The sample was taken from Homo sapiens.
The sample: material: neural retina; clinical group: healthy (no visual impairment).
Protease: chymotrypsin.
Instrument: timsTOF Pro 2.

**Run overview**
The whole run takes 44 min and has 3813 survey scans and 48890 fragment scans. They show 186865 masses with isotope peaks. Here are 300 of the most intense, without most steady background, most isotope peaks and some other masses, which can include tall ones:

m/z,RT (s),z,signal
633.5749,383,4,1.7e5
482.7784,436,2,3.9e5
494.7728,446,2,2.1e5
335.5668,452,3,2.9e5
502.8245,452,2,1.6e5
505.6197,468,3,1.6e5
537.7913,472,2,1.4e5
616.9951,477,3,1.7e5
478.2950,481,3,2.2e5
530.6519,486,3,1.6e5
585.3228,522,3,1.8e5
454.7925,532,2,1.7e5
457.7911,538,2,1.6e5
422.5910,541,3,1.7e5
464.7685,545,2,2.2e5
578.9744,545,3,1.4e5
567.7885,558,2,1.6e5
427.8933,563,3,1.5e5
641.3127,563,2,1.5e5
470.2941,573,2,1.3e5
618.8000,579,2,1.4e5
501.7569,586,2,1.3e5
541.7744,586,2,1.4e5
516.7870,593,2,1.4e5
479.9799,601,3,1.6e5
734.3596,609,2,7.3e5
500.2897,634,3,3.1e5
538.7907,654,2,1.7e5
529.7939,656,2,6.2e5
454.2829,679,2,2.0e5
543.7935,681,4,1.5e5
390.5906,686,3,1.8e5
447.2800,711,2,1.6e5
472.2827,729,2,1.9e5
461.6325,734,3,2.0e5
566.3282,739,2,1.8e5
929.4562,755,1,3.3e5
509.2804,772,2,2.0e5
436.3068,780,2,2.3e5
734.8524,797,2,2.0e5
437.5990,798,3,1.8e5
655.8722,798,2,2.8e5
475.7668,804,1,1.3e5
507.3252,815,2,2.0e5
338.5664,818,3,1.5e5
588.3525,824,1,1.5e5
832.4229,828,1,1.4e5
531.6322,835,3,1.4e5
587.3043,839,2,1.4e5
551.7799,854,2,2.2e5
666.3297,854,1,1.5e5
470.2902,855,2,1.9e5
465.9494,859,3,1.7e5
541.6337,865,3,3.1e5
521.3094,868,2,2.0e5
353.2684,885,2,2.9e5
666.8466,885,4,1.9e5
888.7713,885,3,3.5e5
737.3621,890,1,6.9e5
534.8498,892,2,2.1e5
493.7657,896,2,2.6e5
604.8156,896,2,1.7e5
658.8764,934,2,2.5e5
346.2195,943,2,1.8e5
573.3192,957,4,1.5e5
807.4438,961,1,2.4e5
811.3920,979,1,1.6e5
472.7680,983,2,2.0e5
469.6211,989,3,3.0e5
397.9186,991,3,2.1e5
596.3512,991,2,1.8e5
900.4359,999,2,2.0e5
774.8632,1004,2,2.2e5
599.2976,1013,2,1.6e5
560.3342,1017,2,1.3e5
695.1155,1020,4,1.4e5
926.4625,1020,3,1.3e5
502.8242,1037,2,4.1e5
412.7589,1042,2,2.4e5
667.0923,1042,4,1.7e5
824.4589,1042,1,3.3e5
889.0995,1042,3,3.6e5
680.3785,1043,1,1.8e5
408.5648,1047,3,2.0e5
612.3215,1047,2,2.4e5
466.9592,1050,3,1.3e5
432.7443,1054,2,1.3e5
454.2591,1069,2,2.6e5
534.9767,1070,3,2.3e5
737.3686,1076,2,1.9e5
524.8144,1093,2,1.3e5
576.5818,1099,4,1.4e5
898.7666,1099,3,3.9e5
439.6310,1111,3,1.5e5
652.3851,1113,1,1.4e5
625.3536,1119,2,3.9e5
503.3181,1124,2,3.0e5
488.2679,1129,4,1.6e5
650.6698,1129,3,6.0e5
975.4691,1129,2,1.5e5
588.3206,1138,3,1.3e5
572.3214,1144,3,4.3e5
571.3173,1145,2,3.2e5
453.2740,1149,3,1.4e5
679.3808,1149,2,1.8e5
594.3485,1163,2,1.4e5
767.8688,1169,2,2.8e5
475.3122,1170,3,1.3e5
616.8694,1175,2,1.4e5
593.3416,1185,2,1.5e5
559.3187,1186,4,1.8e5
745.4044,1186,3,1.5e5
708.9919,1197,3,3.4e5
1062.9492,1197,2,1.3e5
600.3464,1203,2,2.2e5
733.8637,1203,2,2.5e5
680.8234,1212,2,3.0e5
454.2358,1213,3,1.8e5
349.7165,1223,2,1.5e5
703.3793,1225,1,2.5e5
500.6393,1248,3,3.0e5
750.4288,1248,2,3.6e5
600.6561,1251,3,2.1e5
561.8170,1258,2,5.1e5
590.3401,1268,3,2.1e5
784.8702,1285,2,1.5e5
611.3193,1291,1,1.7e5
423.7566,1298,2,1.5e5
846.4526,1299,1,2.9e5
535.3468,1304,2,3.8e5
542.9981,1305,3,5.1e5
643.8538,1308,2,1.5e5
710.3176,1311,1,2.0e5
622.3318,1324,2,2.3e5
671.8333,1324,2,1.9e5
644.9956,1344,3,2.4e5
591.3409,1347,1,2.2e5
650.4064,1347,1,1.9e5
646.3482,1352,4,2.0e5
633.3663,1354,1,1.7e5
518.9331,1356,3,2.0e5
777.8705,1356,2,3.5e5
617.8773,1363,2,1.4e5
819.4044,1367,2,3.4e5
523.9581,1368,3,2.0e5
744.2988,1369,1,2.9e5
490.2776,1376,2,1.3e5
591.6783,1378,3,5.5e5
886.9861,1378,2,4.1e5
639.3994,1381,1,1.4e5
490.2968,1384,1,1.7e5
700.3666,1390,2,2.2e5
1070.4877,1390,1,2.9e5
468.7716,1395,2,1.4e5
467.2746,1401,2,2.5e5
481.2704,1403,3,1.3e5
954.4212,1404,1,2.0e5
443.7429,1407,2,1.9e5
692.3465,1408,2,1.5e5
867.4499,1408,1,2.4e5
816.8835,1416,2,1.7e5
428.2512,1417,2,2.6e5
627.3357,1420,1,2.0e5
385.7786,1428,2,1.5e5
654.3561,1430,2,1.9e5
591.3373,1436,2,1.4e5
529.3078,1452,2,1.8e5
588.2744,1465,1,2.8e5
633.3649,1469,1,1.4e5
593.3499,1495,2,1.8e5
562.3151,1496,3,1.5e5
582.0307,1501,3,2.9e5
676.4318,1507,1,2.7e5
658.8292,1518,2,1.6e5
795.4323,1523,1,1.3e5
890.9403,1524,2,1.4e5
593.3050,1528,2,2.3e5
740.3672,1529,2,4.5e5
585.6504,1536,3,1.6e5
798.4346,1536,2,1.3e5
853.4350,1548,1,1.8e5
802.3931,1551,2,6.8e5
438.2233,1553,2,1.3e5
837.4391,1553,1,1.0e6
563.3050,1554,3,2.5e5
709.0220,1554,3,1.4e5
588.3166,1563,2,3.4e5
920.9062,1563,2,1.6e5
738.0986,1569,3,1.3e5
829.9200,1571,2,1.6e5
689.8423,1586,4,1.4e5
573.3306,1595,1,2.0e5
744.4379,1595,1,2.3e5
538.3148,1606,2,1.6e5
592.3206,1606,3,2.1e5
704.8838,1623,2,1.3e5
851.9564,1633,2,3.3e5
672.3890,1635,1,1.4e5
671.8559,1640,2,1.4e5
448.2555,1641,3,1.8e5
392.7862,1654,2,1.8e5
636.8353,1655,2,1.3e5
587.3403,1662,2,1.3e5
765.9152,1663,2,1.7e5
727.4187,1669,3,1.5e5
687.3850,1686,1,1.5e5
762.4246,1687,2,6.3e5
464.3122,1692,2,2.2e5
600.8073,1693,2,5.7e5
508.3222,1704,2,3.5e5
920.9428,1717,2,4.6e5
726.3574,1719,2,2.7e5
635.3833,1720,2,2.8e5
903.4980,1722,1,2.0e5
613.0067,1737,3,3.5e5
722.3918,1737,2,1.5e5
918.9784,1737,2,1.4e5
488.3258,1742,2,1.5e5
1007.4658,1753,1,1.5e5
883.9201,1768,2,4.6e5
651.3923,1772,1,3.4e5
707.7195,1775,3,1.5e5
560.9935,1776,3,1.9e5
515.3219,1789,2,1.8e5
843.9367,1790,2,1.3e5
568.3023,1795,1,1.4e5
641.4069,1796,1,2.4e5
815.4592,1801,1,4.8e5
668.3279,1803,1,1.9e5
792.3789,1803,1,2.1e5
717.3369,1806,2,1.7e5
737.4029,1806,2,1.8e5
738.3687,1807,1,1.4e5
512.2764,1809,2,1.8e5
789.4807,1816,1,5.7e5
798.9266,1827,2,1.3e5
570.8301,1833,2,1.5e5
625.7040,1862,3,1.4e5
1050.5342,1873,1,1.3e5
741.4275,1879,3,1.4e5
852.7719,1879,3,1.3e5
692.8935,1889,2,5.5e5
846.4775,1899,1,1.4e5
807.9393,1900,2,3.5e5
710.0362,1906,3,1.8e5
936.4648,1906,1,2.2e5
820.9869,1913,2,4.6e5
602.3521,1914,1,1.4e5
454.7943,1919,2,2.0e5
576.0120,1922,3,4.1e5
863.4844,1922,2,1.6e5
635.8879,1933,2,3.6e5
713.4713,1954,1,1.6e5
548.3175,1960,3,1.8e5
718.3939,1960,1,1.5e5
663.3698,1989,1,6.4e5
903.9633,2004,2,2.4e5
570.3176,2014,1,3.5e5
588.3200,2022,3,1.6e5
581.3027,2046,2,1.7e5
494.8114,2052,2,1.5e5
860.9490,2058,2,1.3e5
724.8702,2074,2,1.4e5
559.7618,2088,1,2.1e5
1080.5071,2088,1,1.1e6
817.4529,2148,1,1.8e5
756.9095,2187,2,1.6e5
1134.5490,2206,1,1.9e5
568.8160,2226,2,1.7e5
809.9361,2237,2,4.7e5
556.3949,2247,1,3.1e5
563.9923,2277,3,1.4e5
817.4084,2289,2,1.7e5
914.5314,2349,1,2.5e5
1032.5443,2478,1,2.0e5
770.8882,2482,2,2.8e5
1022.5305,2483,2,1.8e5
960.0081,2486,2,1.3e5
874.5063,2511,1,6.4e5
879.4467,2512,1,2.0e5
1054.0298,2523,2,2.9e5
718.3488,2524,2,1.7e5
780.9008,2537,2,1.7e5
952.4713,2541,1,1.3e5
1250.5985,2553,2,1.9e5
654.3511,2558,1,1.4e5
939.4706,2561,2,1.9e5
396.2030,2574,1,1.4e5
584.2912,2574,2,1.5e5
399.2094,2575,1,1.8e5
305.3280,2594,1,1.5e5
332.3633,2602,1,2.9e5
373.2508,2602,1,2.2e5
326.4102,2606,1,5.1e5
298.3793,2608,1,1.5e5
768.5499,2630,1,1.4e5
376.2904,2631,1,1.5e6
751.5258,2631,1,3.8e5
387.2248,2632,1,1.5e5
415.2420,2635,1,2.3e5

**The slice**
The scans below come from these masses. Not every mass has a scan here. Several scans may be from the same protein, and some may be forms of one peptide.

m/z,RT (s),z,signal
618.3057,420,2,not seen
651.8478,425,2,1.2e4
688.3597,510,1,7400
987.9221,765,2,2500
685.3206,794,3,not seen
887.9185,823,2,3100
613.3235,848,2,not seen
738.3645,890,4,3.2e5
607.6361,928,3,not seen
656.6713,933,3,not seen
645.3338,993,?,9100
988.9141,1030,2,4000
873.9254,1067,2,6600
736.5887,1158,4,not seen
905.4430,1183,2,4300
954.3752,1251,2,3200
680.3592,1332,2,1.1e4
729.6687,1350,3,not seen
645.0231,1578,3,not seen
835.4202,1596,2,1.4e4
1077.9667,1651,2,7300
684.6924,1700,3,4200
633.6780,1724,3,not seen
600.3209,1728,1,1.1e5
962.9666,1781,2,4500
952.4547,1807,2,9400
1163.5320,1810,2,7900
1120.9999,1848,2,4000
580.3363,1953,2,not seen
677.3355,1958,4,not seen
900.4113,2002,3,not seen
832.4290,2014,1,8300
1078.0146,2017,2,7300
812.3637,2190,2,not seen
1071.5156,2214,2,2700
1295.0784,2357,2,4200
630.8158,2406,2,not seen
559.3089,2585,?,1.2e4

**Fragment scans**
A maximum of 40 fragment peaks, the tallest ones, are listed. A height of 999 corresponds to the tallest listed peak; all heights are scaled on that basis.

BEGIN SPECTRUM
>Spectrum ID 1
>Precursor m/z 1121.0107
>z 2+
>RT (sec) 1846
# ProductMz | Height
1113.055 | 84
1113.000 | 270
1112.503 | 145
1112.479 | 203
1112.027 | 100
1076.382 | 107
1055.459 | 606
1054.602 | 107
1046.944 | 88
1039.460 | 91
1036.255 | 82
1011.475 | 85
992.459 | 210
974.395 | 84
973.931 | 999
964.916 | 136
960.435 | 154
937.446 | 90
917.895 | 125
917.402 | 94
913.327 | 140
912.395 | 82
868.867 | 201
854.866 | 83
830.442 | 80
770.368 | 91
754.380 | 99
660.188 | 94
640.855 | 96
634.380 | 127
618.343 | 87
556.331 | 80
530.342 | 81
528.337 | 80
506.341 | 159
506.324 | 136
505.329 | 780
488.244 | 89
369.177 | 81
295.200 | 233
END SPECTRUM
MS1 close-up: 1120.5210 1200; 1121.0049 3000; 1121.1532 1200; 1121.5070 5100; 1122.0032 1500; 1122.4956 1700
Ions assigned:
b_17 2+	973.931
b_18 2+	1055.459
parent-NH3 2+ isotope	1113.000
b_8	992.459
b_15 2+	868.867
parent-NH3 2+	1112.503
b_17-H2O 2+	964.916
b_16 2+ isotope	917.895
parent-H2O 2+	1112.027
b_16 2+	917.402
b_18-NH3 2+	1046.944
Plausible peptides: {"TEEELARYGGEEEDQPIYL": 0.35, "another sequence or form": 0.65}

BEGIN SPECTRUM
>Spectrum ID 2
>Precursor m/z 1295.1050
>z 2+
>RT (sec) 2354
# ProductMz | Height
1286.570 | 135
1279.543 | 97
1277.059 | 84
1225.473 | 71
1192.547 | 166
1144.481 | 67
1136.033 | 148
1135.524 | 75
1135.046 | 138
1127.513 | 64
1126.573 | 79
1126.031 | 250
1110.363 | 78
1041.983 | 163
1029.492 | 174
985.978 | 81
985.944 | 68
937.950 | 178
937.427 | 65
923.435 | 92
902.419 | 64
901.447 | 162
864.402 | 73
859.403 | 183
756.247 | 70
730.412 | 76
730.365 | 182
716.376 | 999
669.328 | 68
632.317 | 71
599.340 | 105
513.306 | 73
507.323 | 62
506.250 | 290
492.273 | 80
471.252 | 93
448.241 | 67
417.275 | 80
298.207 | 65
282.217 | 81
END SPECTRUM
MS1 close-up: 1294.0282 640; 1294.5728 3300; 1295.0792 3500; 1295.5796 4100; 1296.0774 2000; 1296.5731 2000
Ions assigned:
y_6	716.376
b_22-H2O 2+	1126.031
b_8	859.403
b_7	730.365
b_10	1029.492
b_23 2+	1192.547
b_20 2+	1041.983
y_8	901.447
b_22 2+	1135.046
b_22-NH3 2+	1126.573
b_17-NH3 2+	864.402
y_10-H2O	1127.513
Plausible peptides: {"KEAQAAMEGLNGQDLMGQPISVDW as its M+1 isotope": 0.45, "KEAQAAMEGLN[Deamidated]GQDLMGQPISVDW": 0.40, "another sequence or form": 0.15}
A deamidated peptide is hard to tell from a heavier isotope of the unmodified one.

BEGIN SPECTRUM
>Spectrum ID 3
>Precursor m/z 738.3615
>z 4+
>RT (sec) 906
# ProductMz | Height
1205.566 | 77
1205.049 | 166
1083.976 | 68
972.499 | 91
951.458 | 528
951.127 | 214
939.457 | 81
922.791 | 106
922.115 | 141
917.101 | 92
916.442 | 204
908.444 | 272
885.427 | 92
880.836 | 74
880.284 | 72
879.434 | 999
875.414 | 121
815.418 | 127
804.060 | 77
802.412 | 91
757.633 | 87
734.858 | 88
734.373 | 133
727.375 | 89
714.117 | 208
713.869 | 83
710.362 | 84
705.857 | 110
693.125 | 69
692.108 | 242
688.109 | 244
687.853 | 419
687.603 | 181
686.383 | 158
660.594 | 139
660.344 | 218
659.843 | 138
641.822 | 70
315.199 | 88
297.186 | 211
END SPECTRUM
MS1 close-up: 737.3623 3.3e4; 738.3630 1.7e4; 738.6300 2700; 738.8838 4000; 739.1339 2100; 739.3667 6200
Ions assigned:
y_23 3+	879.434
y_25 3+ isotope	951.458
y_16 2+	908.444
y_25 3+	951.127
y_8	916.442
y_6	686.383
y_24 3+	922.115
y_7	815.418
b_14 2+	802.412
b_9	972.499
y_21 3+	804.060
y_21 2+	1205.566
Plausible peptides: {"VSQPETTKTYPDKKDMQGTEEEKAPL": 0.90}

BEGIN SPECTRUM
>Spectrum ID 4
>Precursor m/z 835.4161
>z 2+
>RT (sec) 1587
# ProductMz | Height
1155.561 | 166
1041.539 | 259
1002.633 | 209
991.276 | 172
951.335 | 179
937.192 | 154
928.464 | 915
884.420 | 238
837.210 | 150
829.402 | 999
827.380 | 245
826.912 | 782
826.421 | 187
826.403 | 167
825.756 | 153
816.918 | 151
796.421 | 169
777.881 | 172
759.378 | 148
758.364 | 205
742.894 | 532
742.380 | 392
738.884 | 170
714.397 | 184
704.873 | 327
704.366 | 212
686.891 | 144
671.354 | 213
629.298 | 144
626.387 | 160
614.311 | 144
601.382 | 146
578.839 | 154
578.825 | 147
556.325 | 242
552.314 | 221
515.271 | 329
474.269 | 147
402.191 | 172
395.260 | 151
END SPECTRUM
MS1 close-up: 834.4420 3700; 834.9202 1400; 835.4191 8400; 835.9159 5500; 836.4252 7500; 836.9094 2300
Ions assigned:
y_7	829.402
y_8	928.464
parent-NH3 2+	826.912
y_13 2+	742.894
b_7	742.380
b_13 2+ isotope	704.873
y_9	1041.539
y_4	556.325
y_5	671.354
b_13 2+	704.366
y_6	758.364
parent-H2O 2+	826.421
y_10	1155.561
y_6 isotope	759.378
b_6	629.298
Plausible peptides: {"ANDTLNIVASDHRPF": 0.99}

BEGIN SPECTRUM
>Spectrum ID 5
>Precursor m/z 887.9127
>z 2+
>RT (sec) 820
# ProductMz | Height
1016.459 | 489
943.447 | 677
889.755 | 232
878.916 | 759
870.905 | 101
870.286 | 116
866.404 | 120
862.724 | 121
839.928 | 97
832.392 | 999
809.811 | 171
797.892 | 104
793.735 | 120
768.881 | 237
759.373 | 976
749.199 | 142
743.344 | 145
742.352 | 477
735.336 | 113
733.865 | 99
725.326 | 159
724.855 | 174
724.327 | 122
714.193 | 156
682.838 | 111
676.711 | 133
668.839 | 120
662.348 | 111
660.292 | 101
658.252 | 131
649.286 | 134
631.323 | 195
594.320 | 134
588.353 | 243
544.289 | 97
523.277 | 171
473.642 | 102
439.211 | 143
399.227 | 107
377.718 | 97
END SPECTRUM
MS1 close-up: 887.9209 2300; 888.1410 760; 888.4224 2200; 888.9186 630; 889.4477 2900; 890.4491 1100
Ions assigned:
y_8	832.392
b_7	759.373
parent-H2O 2+	878.916
b_9	943.447
y_10	1016.459
b_7-NH3	742.352
b_15 2+	768.881
b_6	631.323
b_14-NH3 2+	724.855
b_7-NH3 isotope	743.344
b_13 2+	668.839
y_7	735.336
b_5	544.289
Plausible peptides: {"QTGKESQPSPPAQEAGY": 0.90}

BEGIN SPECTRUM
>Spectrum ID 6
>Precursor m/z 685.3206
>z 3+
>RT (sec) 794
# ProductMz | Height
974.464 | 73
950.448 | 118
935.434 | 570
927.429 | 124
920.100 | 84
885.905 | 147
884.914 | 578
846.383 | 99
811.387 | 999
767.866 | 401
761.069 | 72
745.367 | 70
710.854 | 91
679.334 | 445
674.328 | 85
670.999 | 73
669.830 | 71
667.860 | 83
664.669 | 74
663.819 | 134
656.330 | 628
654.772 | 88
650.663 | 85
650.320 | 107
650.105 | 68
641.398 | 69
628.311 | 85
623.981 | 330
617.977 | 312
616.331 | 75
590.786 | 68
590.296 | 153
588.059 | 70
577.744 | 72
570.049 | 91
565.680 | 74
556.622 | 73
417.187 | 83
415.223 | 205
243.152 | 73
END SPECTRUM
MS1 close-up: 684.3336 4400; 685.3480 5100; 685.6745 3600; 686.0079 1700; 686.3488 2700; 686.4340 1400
Ions assigned:
y_15 2+	811.387
y_16 2+	884.914
y_17 2+	935.434
parent-H2O 3+	679.334
y_14 2+	767.866
y_7	846.383
y_11 2+	616.331
y_8	974.464
Plausible peptides: {"SPTFSDSTSAVKEKTATC[Carbamidomethyl]H": 0.90}

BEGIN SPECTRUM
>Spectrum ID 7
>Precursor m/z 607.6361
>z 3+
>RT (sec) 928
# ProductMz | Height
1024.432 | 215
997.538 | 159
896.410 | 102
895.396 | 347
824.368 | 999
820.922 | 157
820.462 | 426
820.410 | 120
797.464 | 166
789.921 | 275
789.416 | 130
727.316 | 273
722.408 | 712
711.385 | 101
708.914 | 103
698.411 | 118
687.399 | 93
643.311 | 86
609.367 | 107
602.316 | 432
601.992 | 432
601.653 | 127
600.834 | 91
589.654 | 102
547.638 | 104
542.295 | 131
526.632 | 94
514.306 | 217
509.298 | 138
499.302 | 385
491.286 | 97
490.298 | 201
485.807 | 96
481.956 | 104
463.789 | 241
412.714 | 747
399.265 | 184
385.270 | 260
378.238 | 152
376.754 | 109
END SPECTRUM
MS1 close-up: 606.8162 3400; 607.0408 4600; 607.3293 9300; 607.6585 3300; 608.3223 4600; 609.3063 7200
Ions assigned:
y_6	824.368
y_7	895.396
y_5	727.316
y_8	1024.432
b_7	797.464
b_9	997.538
b_14 2+ isotope	820.922
y_13 2+	789.416
parent-H2O 3+	601.653
b_14 2+	820.410
b_6	698.411
b_5-H2O	609.367
y_7 isotope	896.410
Plausible peptides: {"NEKRVAVEAPMREEY": 0.99}

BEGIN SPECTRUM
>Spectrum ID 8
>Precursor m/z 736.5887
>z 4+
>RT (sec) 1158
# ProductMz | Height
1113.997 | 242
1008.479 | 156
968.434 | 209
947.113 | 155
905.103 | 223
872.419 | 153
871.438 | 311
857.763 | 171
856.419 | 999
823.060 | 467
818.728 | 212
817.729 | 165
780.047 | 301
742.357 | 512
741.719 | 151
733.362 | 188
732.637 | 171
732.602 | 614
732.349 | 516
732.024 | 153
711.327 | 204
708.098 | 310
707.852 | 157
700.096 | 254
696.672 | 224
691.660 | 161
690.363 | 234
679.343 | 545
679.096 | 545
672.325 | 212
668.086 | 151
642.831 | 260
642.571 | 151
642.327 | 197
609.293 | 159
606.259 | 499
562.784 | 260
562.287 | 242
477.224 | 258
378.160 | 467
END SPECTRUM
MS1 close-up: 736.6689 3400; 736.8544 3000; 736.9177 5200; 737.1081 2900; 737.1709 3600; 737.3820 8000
Ions assigned:
b_7	856.419
parent-NH3 4+ isotope	732.602
parent-NH3 4+	732.349
y_18 3+	742.357
b_5	606.259
y_20 3+	823.060
y_7	871.438
y_19 3+	780.047
y_9 2+ isotope	562.784
y_9 2+	562.287
y_17 3+	696.672
y_22 3+	905.103
b_16 2+	968.434
b_12 2+	711.327
b_17 3+	691.660
y_8	1008.479
Plausible peptides: {"DDFVEIHGKHNERQDDHGYISREF": 0.70, "another sequence or form": 0.30}

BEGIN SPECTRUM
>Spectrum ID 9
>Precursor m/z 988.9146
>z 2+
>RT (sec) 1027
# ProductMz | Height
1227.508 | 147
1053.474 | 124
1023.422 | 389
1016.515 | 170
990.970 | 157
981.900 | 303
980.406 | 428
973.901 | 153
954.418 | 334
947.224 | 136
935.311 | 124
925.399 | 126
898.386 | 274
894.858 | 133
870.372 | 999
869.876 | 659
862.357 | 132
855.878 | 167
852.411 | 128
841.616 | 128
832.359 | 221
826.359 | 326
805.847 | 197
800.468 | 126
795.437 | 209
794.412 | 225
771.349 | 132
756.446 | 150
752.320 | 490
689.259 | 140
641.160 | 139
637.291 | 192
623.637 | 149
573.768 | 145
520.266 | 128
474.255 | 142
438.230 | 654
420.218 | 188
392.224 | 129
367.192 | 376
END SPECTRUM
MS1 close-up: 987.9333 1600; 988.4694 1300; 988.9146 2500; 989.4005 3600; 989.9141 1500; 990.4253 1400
Ions assigned:
b_16 2+ isotope	870.372
b_16 2+	869.876
b_6	752.320
parent-NH3 2+	980.406
b_9	1023.422
y_9	954.418
y_8	826.359
b_17 2+	898.386
b_15 2+	805.847
b_5	637.291
y_10	1053.474
Plausible peptides: {"AC[Carbamidomethyl]KNYDGDVQSDSVAQGY": 0.90}

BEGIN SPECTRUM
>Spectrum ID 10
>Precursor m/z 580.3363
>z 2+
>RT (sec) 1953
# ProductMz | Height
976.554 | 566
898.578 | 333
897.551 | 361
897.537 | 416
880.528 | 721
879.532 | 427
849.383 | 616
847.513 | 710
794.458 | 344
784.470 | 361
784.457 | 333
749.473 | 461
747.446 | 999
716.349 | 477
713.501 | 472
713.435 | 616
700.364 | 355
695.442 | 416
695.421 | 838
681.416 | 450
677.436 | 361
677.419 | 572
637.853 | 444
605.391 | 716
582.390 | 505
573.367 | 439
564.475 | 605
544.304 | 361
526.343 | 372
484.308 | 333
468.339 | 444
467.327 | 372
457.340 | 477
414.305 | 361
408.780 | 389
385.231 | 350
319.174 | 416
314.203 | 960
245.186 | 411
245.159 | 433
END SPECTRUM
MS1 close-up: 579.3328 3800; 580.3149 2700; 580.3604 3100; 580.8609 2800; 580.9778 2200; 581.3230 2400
Ions assigned:
y_7	747.446
b_9-NH3	880.528
b_10-H2O	976.554
b_9-H2O	879.532
b_9	897.537
b_8	784.457
Plausible peptides: {"ALEVAAKTLPF": 0.90}

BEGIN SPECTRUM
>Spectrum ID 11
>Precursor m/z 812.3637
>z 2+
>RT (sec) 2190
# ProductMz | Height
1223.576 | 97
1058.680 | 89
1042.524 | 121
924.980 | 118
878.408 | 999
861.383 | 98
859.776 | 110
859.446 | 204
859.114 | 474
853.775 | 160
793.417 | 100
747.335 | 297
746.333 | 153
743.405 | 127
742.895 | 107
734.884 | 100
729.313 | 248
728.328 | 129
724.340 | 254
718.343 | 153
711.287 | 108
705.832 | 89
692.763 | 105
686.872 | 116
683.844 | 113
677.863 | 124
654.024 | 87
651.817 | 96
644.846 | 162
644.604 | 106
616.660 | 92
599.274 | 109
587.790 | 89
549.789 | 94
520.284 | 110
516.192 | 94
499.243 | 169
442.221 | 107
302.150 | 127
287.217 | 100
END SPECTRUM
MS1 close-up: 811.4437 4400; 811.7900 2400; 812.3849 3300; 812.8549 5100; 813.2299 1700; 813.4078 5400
Ions assigned:
y_8	878.408
y_6	724.340
b_7-NH3	729.313
b_7	746.333
b_7-H2O	728.328
internal GFP	302.150
b_6	599.274
y_8-NH3	861.383
Plausible peptides: {"GWPSNGFPGPQGPYY": 0.60, "another sequence or form": 0.40}

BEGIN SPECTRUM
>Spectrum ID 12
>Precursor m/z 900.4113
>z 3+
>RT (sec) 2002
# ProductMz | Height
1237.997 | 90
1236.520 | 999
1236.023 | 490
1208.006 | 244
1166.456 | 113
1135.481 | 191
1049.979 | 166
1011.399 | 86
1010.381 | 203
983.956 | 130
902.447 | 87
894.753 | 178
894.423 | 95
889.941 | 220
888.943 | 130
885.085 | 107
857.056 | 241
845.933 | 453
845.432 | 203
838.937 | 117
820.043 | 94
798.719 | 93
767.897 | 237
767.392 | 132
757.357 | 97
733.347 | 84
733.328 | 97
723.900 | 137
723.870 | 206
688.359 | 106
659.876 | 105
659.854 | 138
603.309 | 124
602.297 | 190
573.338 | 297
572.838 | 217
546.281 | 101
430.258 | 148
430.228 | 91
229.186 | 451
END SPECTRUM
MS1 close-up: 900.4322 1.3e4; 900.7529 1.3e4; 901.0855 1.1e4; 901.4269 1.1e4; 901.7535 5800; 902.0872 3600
Ions assigned:
b_26 2+ isotope	1236.520
b_26 2+	1236.023
b_15 2+ isotope	767.897
b_14 2+	723.870
y_11	1010.381
b_17 2+	845.432
b_23 2+	1135.481
y_7	602.297
parent-NH3 3+	894.753
b_12 2+	659.854
b_15 2+	767.392
b_18 2+	888.943
b_20 2+	983.956
y_7 isotope	603.309
y_13	1166.456
b_13 2+	688.359
y_8	733.328
parent-H2O 3+	894.423
y_5	430.228
y_11 isotope	1011.399
Plausible peptides: {"WGTKIKDAMICAGASGVSSCMGDSGGPL": 0.90}

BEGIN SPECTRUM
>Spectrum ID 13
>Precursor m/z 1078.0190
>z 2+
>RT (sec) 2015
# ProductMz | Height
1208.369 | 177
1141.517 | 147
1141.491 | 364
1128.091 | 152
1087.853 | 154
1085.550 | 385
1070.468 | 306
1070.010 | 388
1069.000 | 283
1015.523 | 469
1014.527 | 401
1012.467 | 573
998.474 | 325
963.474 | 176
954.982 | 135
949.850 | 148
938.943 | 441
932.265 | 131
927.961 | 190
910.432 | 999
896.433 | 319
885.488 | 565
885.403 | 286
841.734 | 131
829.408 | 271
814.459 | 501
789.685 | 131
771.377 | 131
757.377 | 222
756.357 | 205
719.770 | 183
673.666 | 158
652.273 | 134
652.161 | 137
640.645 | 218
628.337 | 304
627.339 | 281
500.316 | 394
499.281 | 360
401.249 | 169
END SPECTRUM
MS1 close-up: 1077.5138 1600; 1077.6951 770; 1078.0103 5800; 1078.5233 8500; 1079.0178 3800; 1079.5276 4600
Ions assigned:
b_18 2+	910.432
b_20 2+	1012.467
b_9	885.488
b_8	814.459
b_10 isotope	1015.523
b_19 2+	938.943
b_10	1014.527
b_11	1085.550
y_10	1070.468
y_7	885.403
parent-H2O 2+	1069.000
y_6	756.357
y_11	1141.517
Plausible peptides: {"VMAVVDKAAEAGGAEEQYGFL": 0.99}

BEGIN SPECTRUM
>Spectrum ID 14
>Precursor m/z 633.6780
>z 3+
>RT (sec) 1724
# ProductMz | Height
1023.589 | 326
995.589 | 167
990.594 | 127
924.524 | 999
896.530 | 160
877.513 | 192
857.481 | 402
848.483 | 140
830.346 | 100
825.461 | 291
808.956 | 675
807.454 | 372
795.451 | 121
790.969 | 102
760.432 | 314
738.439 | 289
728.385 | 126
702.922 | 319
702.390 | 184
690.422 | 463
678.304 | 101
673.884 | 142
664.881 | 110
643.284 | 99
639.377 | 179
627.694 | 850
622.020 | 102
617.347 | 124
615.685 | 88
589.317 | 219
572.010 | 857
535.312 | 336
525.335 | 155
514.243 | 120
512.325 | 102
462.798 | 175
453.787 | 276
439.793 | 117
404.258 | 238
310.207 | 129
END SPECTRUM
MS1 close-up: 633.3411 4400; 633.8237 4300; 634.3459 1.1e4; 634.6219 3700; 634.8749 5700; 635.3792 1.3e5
Ions assigned:
parent-H2O 3+	627.694
y_14 2+	808.956
y_15 2+	857.481
y_4	535.312
y_12 2+	702.922
y_13 2+	760.432
y_7	877.513
b_13-H2O 2+	673.884
y_15-H2O 2+	848.483
y_8	990.594
b_12-H2O 2+	617.347
b_15 2+	795.451
Plausible peptides: {"QGPPDTAEIIKTLPQKY": 0.90}

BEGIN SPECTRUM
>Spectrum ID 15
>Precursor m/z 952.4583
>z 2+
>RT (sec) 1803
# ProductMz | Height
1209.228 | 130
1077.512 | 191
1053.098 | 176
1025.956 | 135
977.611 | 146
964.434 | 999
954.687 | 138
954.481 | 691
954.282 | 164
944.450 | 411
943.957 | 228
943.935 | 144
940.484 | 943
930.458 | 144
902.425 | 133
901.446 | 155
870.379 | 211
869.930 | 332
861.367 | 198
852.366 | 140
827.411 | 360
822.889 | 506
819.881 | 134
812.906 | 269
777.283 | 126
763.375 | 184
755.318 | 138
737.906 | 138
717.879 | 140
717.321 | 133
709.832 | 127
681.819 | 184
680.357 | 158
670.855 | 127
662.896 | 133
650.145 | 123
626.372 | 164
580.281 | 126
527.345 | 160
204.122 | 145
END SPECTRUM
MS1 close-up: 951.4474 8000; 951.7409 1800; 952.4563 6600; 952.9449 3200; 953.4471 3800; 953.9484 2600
Ions assigned:
y_9	964.434
b_8	940.484
parent-NH3 2+ isotope	944.450
b_7	827.411
b_16 2+	869.930
b_15 2+	812.906
parent-NH3 2+	943.957
y_10	1077.512
b_14 2+	763.375
Plausible peptides: {"TKWNPEALPSNTGEVNF": 0.90}

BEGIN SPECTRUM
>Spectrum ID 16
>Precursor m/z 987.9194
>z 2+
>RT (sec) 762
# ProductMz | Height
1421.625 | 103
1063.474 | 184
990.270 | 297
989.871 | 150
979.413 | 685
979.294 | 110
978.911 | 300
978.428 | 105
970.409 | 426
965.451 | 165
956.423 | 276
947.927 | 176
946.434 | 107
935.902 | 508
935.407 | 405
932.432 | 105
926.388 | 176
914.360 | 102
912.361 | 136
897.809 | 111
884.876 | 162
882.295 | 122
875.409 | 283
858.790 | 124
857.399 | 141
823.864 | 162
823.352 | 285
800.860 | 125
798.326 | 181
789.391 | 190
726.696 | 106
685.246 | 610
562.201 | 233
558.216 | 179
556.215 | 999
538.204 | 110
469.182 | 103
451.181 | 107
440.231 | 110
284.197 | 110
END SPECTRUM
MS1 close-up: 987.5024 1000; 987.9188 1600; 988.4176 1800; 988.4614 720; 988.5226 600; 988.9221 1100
Ions assigned:
parent-NH3 2+	979.413
y_6	685.246
b_17 2+ isotope	935.902
b_17 2+	935.407
parent-H2O 2+	978.911
y_15 2+	823.352
b_8	875.409
b_10	1063.474
y_7	798.326
b_17-H2O 2+	926.388
y_15 2+ isotope	823.864
b_16 2+	884.876
b_8-H2O	857.399
y_8	912.361
Plausible peptides: {"ESIQKDSSSTNLESM[Oxidation]DTS": 0.90}

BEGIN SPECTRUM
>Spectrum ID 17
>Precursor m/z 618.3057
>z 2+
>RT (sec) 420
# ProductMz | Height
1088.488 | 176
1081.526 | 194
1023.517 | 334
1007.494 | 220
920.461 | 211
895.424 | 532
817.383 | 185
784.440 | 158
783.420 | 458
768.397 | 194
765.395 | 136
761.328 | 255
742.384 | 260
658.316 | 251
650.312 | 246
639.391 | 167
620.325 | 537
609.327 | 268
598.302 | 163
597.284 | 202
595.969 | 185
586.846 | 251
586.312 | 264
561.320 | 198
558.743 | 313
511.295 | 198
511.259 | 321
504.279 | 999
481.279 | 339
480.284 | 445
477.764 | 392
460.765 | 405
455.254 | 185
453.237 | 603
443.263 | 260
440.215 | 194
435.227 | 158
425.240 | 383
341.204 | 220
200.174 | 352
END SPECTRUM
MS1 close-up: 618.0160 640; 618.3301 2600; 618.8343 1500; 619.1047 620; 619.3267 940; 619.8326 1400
Ions assigned:
b_9	895.424
y_8	783.420
b_10	1023.517
y_3	341.204
y_10	1007.494
y_9	920.461
y_8-H2O	765.395
Plausible peptides: {"DLSHGSAQVKGH": 0.99}

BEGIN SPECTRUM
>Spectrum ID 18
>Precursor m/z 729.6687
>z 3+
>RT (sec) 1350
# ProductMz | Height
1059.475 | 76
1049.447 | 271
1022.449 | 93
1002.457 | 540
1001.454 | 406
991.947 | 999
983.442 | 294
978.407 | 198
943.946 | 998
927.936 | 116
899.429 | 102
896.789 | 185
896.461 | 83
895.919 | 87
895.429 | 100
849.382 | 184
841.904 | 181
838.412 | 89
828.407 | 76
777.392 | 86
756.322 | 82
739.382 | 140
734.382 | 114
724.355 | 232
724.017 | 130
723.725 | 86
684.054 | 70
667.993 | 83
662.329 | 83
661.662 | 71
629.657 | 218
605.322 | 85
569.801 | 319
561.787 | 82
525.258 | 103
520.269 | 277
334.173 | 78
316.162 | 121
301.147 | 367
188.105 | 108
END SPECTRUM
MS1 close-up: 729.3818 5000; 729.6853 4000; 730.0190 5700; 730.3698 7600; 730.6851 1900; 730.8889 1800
Ions assigned:
b_19 2+	991.947
y_17 2+	943.946
y_18 2+	1001.454
b_19-NH3 2+	983.442
y_9	1049.447
parent-NH3 3+ isotope	724.355
y_8	978.407
y_7	849.382
parent-NH3 3+	724.017
y_16 2+	895.429
b_10-NH3	1022.449
y_16 2+ isotope	895.919
Plausible peptides: {"ANDPDADRLAVAEKQDSGEW": 0.90}

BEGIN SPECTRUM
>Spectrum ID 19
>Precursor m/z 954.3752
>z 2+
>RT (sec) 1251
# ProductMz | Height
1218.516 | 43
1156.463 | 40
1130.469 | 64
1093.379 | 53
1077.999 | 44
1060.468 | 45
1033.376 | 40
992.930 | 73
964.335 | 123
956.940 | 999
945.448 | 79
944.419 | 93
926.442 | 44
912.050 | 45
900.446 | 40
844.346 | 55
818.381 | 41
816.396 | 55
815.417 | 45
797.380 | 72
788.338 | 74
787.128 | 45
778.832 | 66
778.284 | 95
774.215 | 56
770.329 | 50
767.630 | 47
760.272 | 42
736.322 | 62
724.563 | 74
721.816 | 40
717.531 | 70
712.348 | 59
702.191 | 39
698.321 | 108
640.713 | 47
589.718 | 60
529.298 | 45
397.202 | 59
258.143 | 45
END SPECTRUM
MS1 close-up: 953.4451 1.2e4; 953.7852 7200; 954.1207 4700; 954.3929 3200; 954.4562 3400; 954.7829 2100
Ions assigned:
y_9	964.335
b_9	944.419
y_10	1093.379
Plausible peptides: {"EEVGVDSVEGEGEEEGEE": 0.60, "another sequence or form": 0.40}

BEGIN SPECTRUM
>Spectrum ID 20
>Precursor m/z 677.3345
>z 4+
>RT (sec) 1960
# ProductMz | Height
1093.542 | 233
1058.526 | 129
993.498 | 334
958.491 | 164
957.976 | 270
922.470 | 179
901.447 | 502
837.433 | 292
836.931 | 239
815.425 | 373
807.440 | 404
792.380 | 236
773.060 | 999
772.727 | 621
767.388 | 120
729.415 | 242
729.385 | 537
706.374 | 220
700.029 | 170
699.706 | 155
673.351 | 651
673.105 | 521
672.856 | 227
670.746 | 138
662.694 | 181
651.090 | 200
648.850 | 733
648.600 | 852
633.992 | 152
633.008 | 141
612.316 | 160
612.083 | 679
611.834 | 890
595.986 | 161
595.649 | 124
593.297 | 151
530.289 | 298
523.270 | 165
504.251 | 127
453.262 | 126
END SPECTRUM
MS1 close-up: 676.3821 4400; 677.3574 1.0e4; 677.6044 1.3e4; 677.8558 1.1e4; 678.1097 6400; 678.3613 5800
Ions assigned:
y_19 3+ isotope	773.060
parent-NH3 4+ isotope	673.351
y_19 3+	772.727
parent-NH3 4+	673.105
y_14 2+	901.447
y_6	807.440
y_20 3+	815.425
y_16 2+	993.498
y_8 2+	530.289
y_13 2+ isotope	837.433
y_15 2+	957.976
y_13 2+	836.931
b_7	792.380
parent-H2O 4+	672.856
y_16 3+	662.694
y_7	922.470
y_15 2+ isotope	958.491
b_15 3+ isotope	595.986
b_16 3+	633.992
b_5	593.297
b_4-H2O	504.251
b_15 3+	595.649
Plausible peptides: {"DFKMAQALEELRSQHDEQVRLY": 0.90}

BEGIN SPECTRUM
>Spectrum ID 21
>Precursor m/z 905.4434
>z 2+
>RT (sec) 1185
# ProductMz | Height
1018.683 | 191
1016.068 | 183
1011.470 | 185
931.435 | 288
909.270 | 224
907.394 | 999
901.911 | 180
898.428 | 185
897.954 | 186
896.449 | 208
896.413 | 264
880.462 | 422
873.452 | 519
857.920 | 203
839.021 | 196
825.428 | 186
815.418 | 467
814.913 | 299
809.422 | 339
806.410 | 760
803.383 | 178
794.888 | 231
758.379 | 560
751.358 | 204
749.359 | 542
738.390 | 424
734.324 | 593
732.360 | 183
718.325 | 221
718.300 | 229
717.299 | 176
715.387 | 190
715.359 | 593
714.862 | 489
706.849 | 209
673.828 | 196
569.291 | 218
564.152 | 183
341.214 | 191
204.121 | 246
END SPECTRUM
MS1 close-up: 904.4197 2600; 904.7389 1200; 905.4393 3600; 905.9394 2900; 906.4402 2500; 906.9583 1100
Ions assigned:
b_16-NH3 2+	806.410
b_14 2+ isotope	715.359
b_7	734.324
b_15 2+	758.379
b_15-H2O 2+	749.359
parent-CH4SO 2+	873.452
b_14 2+	714.862
b_16 2+ isotope	815.418
y_6	738.390
y_8	880.462
y_7	809.422
b_16 2+	814.913
b_6-H2O	569.291
parent-H2O 2+	896.449
b_7-NH3	717.299
Plausible peptides: {"VANTSNM[Oxidation]PVAAREASIY": 0.90}

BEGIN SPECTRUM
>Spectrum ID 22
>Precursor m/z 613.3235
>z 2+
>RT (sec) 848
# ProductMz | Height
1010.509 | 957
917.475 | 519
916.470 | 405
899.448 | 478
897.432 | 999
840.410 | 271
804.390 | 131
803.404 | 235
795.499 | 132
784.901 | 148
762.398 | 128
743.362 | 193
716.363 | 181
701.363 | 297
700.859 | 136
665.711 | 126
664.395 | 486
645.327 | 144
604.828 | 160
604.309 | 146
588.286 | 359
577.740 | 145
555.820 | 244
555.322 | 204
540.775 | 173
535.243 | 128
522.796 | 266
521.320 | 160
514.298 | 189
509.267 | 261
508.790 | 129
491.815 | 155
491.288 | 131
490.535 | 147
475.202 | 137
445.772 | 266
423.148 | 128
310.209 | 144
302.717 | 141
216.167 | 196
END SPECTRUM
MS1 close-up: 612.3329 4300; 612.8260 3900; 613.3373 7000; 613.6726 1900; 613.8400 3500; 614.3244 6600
Ions assigned:
y_8	897.432
y_9	1010.509
b_9-NH3	899.448
b_9	916.470
y_7	840.410
b_10 2+	522.796
b_8	803.404
parent-NH3 2+	604.828
parent-H2O 2+	604.309
Plausible peptides: {"SKIGSTDNIKY": 0.99}

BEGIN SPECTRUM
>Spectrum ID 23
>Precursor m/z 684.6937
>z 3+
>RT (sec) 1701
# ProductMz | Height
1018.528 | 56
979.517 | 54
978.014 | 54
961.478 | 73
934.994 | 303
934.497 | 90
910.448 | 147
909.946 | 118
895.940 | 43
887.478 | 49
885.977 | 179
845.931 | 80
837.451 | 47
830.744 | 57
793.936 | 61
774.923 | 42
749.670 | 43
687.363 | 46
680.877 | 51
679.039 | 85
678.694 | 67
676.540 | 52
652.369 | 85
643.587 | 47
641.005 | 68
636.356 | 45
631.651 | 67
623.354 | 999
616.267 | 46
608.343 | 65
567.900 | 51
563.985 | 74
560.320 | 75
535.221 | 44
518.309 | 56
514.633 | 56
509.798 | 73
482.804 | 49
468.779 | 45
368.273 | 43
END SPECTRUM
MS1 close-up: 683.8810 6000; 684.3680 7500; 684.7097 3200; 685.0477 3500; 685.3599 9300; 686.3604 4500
Ions assigned:
b_18-H2O 2+	934.994
y_16 2+	885.977
y_17 2+	934.497
internal PSPLEK	652.369
parent-NH3 3+	679.039
parent-H2O 3+	678.694
b_15 2+	793.936
y_9	1018.528
y_18 2+	978.014
b_16 2+	837.451
Plausible peptides: {"PSPPSPLEKTPLGERSVNF": 0.90}

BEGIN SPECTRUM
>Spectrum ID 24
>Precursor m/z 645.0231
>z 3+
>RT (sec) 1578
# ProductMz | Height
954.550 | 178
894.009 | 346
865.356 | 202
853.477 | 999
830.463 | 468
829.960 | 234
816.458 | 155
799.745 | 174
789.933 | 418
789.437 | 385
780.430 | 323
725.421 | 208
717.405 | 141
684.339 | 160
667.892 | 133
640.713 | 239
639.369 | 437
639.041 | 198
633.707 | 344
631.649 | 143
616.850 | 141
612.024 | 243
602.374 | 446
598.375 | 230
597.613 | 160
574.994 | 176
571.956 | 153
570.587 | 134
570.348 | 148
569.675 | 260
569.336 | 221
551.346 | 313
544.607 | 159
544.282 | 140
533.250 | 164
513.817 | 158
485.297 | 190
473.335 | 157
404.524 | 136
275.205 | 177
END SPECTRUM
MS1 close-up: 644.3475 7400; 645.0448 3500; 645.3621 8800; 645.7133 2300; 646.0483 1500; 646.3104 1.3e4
Ions assigned:
y_14 2+	853.477
y_5	602.374
parent-NH3 3+	639.369
y_13 2+ isotope	789.933
y_13 2+	789.437
b_15 2+	894.009
b_13 2+	780.430
b_14 2+	829.960
b_5	598.375
parent-H2O 3+	639.041
b_8	954.550
Plausible peptides: {"VQKEILDKFTEEVVKQ": 0.99}

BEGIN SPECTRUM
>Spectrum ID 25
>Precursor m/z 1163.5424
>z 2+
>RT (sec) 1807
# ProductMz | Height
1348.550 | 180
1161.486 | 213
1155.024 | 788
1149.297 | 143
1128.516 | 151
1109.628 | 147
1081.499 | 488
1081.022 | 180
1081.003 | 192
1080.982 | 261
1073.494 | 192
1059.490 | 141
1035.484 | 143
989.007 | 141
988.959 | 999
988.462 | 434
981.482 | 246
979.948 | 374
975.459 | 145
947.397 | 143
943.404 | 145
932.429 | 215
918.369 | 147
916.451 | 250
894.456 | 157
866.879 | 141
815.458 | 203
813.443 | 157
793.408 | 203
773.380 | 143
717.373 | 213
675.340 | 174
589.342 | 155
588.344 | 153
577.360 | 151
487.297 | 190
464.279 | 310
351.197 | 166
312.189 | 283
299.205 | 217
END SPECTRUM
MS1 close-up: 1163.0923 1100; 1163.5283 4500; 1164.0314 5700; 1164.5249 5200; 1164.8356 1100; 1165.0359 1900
Ions assigned:
b_18 2+ isotope	988.959
parent-NH3 2+	1155.024
b_20 2+ isotope	1081.499
b_18 2+	988.462
b_18-NH3 2+	979.948
b_8	916.451
y_9	981.482
y_7	793.408
b_20 2+	1081.003
y_8	894.456
b_16-NH3 2+	866.879
Plausible peptides: {"LNKMTEAQEDGQSTSELIGQF": 0.90}

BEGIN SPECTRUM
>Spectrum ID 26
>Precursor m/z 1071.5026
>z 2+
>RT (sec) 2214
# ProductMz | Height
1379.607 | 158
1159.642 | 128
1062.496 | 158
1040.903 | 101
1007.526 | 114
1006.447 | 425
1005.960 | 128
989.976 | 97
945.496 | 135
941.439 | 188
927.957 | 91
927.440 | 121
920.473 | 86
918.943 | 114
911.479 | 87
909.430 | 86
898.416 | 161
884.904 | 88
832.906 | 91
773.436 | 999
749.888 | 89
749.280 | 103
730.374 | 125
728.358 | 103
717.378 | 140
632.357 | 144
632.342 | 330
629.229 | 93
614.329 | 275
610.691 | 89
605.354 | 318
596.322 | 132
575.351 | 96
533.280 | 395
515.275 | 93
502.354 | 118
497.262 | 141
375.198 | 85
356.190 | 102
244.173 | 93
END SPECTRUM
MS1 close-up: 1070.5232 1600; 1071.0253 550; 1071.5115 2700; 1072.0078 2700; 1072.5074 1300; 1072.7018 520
Ions assigned:
y_7	773.436
b_10	1006.447
b_7	632.342
y_5	605.354
b_7-H2O	614.329
b_18 2+	941.439
parent-H2O 2+	1062.496
y_12	1379.607
b_19 2+	1005.960
y_9	1007.526
b_17 2+	884.904
y_8	920.473
Plausible peptides: {"ASSSTVVMQDESFPACKIEL": 0.99}

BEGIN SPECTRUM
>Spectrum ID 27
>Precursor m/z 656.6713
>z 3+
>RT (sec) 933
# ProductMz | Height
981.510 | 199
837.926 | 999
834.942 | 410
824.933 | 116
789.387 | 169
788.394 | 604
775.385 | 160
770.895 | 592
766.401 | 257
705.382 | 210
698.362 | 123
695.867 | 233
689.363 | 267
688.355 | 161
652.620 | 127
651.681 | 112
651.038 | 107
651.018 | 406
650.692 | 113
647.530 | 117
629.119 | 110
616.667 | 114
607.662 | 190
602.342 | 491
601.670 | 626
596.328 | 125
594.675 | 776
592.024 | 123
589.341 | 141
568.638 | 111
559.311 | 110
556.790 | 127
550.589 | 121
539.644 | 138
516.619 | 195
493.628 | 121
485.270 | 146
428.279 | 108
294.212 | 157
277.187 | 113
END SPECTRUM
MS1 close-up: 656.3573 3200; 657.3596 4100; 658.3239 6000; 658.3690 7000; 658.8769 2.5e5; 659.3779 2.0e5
Ions assigned:
b_16 2+	837.926
b_15 2+	788.394
y_14 2+	770.895
y_15 2+	834.942
parent-NH3 3+	651.018
y_7	766.401
y_13 2+	705.382
y_9	981.510
b_6	688.355
parent-H2O 3+	650.692
Plausible peptides: {"ADIKMENGKSKGC[Carbamidomethyl]GVVKF": 0.90}

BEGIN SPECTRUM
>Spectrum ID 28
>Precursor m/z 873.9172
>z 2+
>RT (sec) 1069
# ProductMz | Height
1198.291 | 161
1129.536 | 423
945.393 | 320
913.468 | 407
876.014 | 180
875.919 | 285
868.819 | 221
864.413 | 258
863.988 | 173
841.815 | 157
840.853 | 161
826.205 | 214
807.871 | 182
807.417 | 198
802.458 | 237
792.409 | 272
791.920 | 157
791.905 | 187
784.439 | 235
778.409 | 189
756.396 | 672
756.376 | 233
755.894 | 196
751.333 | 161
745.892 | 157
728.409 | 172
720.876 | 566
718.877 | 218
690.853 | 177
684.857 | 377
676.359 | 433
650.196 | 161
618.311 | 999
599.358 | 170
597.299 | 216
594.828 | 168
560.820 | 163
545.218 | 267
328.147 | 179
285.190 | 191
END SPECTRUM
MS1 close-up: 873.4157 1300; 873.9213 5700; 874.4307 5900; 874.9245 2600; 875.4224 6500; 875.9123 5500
Ions assigned:
y_7	618.311
b_14-NH3 2+	676.359
b_11	1129.536
b_9	913.468
b_14 2+	684.857
y_10-H2O	945.393
b_8	784.439
b_16 2+	755.894
Plausible peptides: {"RALESAVGESEPAAAAAM[Oxidation]": 0.60, "another sequence or form": 0.40}

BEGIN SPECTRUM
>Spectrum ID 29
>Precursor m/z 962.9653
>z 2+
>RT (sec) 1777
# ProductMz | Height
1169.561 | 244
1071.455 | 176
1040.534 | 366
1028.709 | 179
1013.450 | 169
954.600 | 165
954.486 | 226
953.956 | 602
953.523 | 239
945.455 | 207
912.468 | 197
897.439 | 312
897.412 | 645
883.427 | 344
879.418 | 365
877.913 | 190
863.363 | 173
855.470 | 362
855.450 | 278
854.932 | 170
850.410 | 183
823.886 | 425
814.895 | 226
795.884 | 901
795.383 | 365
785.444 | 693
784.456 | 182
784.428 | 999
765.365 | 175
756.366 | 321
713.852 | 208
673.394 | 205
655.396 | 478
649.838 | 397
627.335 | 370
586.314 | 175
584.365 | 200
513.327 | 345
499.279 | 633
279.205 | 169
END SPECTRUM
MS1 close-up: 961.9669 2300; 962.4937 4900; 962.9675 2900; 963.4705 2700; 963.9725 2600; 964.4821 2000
Relative to scan 13, the neutral mass is about 230.11 Da lighter. Shared peaks include that scan's y_6. Shifted by that mass, divided by the ion's charge: scan 13's b_9 to 655.396 (b_7 here), b_10 to 784.428 (b_8 here), b_11 to 855.450 (b_9 here), b_18 2+ to 795.383 (b_16 2+ here), b_19 2+ to 823.886 (b_17 2+ here).
Ions assigned:
b_8	784.428
b_8 isotope	785.444
b_18 2+	897.412
parent-H2O 2+	953.956
b_7	655.396
b_17 2+	823.886
b_14 2+	649.838
y_5	627.335
b_12	1040.534
b_16 2+	795.383
y_6	756.366
b_9	855.450
b_13	1169.561
b_17-H2O 2+	814.895
parent-NH3 2+	954.486
b_15 2+	713.852
b_10	912.468
y_17 2+	877.913
y_9	1013.450
Plausible peptides: {"AVVDKAAEAGGAEEQYGFL": 0.99}

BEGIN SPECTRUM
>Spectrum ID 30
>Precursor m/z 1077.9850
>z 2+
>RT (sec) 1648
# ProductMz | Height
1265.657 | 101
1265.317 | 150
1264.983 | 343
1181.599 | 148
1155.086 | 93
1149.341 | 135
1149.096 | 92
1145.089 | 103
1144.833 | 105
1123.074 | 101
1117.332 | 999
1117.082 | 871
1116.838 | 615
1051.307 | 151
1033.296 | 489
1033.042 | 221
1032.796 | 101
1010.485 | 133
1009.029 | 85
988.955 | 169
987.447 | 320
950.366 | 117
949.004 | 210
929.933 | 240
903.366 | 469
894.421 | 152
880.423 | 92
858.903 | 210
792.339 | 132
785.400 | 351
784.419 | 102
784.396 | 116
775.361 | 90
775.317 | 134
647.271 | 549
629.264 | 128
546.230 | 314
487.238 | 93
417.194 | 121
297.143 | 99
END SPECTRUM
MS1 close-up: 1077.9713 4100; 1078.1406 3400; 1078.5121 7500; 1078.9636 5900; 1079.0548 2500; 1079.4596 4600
Ions assigned:
b_19 2+	987.447
b_18 2+	929.933
b_16 2+	858.903
b_17 2+	894.421
b_10	1010.485
b_8	784.396
Plausible peptides: {"RGPVSGTEPEPVYSMEAADY": 0.90}

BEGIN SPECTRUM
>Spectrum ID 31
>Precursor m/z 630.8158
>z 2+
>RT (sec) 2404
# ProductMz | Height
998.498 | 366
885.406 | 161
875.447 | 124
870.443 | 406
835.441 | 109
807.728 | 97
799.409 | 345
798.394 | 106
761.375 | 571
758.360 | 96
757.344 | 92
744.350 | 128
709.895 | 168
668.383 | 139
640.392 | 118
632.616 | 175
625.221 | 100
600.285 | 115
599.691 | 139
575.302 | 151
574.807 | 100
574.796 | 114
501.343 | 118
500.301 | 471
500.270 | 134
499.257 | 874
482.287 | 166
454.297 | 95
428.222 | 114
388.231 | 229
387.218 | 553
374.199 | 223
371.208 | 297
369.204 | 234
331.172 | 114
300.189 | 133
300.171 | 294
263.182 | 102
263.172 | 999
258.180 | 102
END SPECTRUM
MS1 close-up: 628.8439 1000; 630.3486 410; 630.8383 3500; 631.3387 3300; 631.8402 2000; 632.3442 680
Ions assigned:
y_7	761.375
b_9	870.443
b_10	998.498
b_8	799.409
b_7	668.383
b_5	500.270
y_7-NH3	744.350
Plausible peptides: {"SLGEIPAMAQPF": 0.90}

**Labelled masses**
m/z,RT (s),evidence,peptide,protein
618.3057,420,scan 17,DLSHGSAQVKGH,HBA1 (or a close relative)
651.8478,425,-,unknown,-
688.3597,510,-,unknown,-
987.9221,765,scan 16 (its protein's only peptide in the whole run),ESIQKDSSSTNLESM[Oxidation]DTS,CAND1 (rests on one peptide)
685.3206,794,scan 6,SPTFSDSTSAVKEKTATC[Carbamidomethyl]H,MAP1B
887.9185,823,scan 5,QTGKESQPSPPAQEAGY,MAP2
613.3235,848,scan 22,SKIGSTDNIKY,MAP2
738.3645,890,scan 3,VSQPETTKTYPDKKDMQGTEEEKAPL,MAP2
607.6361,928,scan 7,NEKRVAVEAPMREEY,RTN4
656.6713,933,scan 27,ADIKMENGKSKGC[Carbamidomethyl]GVVKF,HNRNPM
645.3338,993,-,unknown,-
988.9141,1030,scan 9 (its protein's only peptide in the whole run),AC[Carbamidomethyl]KNYDGDVQSDSVAQGY,IDH1 (rests on one peptide)
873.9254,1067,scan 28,RALESAVGESEPAAAAAM[Oxidation] (uncertain),"PSPC1, if the peptide is right"
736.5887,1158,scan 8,DDFVEIHGKHNERQDDHGYISREF (uncertain),"CRYAA, if the peptide is right"
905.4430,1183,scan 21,VANTSNM[Oxidation]PVAAREASIY,ATP6V1A
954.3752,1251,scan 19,EEVGVDSVEGEGEEEGEE (uncertain),"TUBA1A (or a close relative), if the peptide is right"
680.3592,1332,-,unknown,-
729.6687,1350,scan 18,ANDPDADRLAVAEKQDSGEW,PGM2
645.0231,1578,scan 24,VQKEILDKFTEEVVKQ,ALDH9A1
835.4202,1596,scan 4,ANDTLNIVASDHRPF,DPYSL5
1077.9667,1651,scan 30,RGPVSGTEPEPVYSMEAADY,CTTN
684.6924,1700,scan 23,PSPPSPLEKTPLGERSVNF,MAP1B
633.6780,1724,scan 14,QGPPDTAEIIKTLPQKY,KGD4
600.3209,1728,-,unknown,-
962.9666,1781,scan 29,AVVDKAAEAGGAEEQYGFL,MAP1B
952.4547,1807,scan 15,TKWNPEALPSNTGEVNF,AGL
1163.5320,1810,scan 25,LNKMTEAQEDGQSTSELIGQF,HSP90B1
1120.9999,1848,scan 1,TEEELARYGGEEEDQPIYL (only a guess),"NENF, if the peptide is right"
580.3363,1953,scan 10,ALEVAAKTLPF,NPEPPS (or a close relative)
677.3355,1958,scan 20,DFKMAQALEELRSQHDEQVRLY,LMNB2
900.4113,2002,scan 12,WGTKIKDAMICAGASGVSSCMGDSGGPL,"Chymotrypsinogen A (P00766) of Bos taurus, a contaminant"
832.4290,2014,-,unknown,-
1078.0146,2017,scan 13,VMAVVDKAAEAGGAEEQYGFL,MAP1B
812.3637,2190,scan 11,GWPSNGFPGPQGPYY (uncertain),"GLUL, if the peptide is right"
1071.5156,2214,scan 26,ASSSTVVMQDESFPACKIEL,MAP1B
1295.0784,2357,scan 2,KEAQAAMEGLNGQDLMGQPISVDW as its M+1 isotope (uncertain),RBM8A
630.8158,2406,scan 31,SLGEIPAMAQPF,GYG1
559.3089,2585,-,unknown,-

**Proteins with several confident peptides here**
- Scans 3, 5 and 22: 3 peptides of Microtubule-associated protein 2 (MAP2, P11137). These scans cover residues 198-223, 621-637 and 1675-1685 of its 1827 residues.
- Scans 6, 13, 23, 26 and 29: 5 peptides of Microtubule-associated protein 1B (MAP1B, P46821). These scans cover residues 1045-1065, 1261-1279, 1797-1815 and 2449-2468 of its 2468 residues.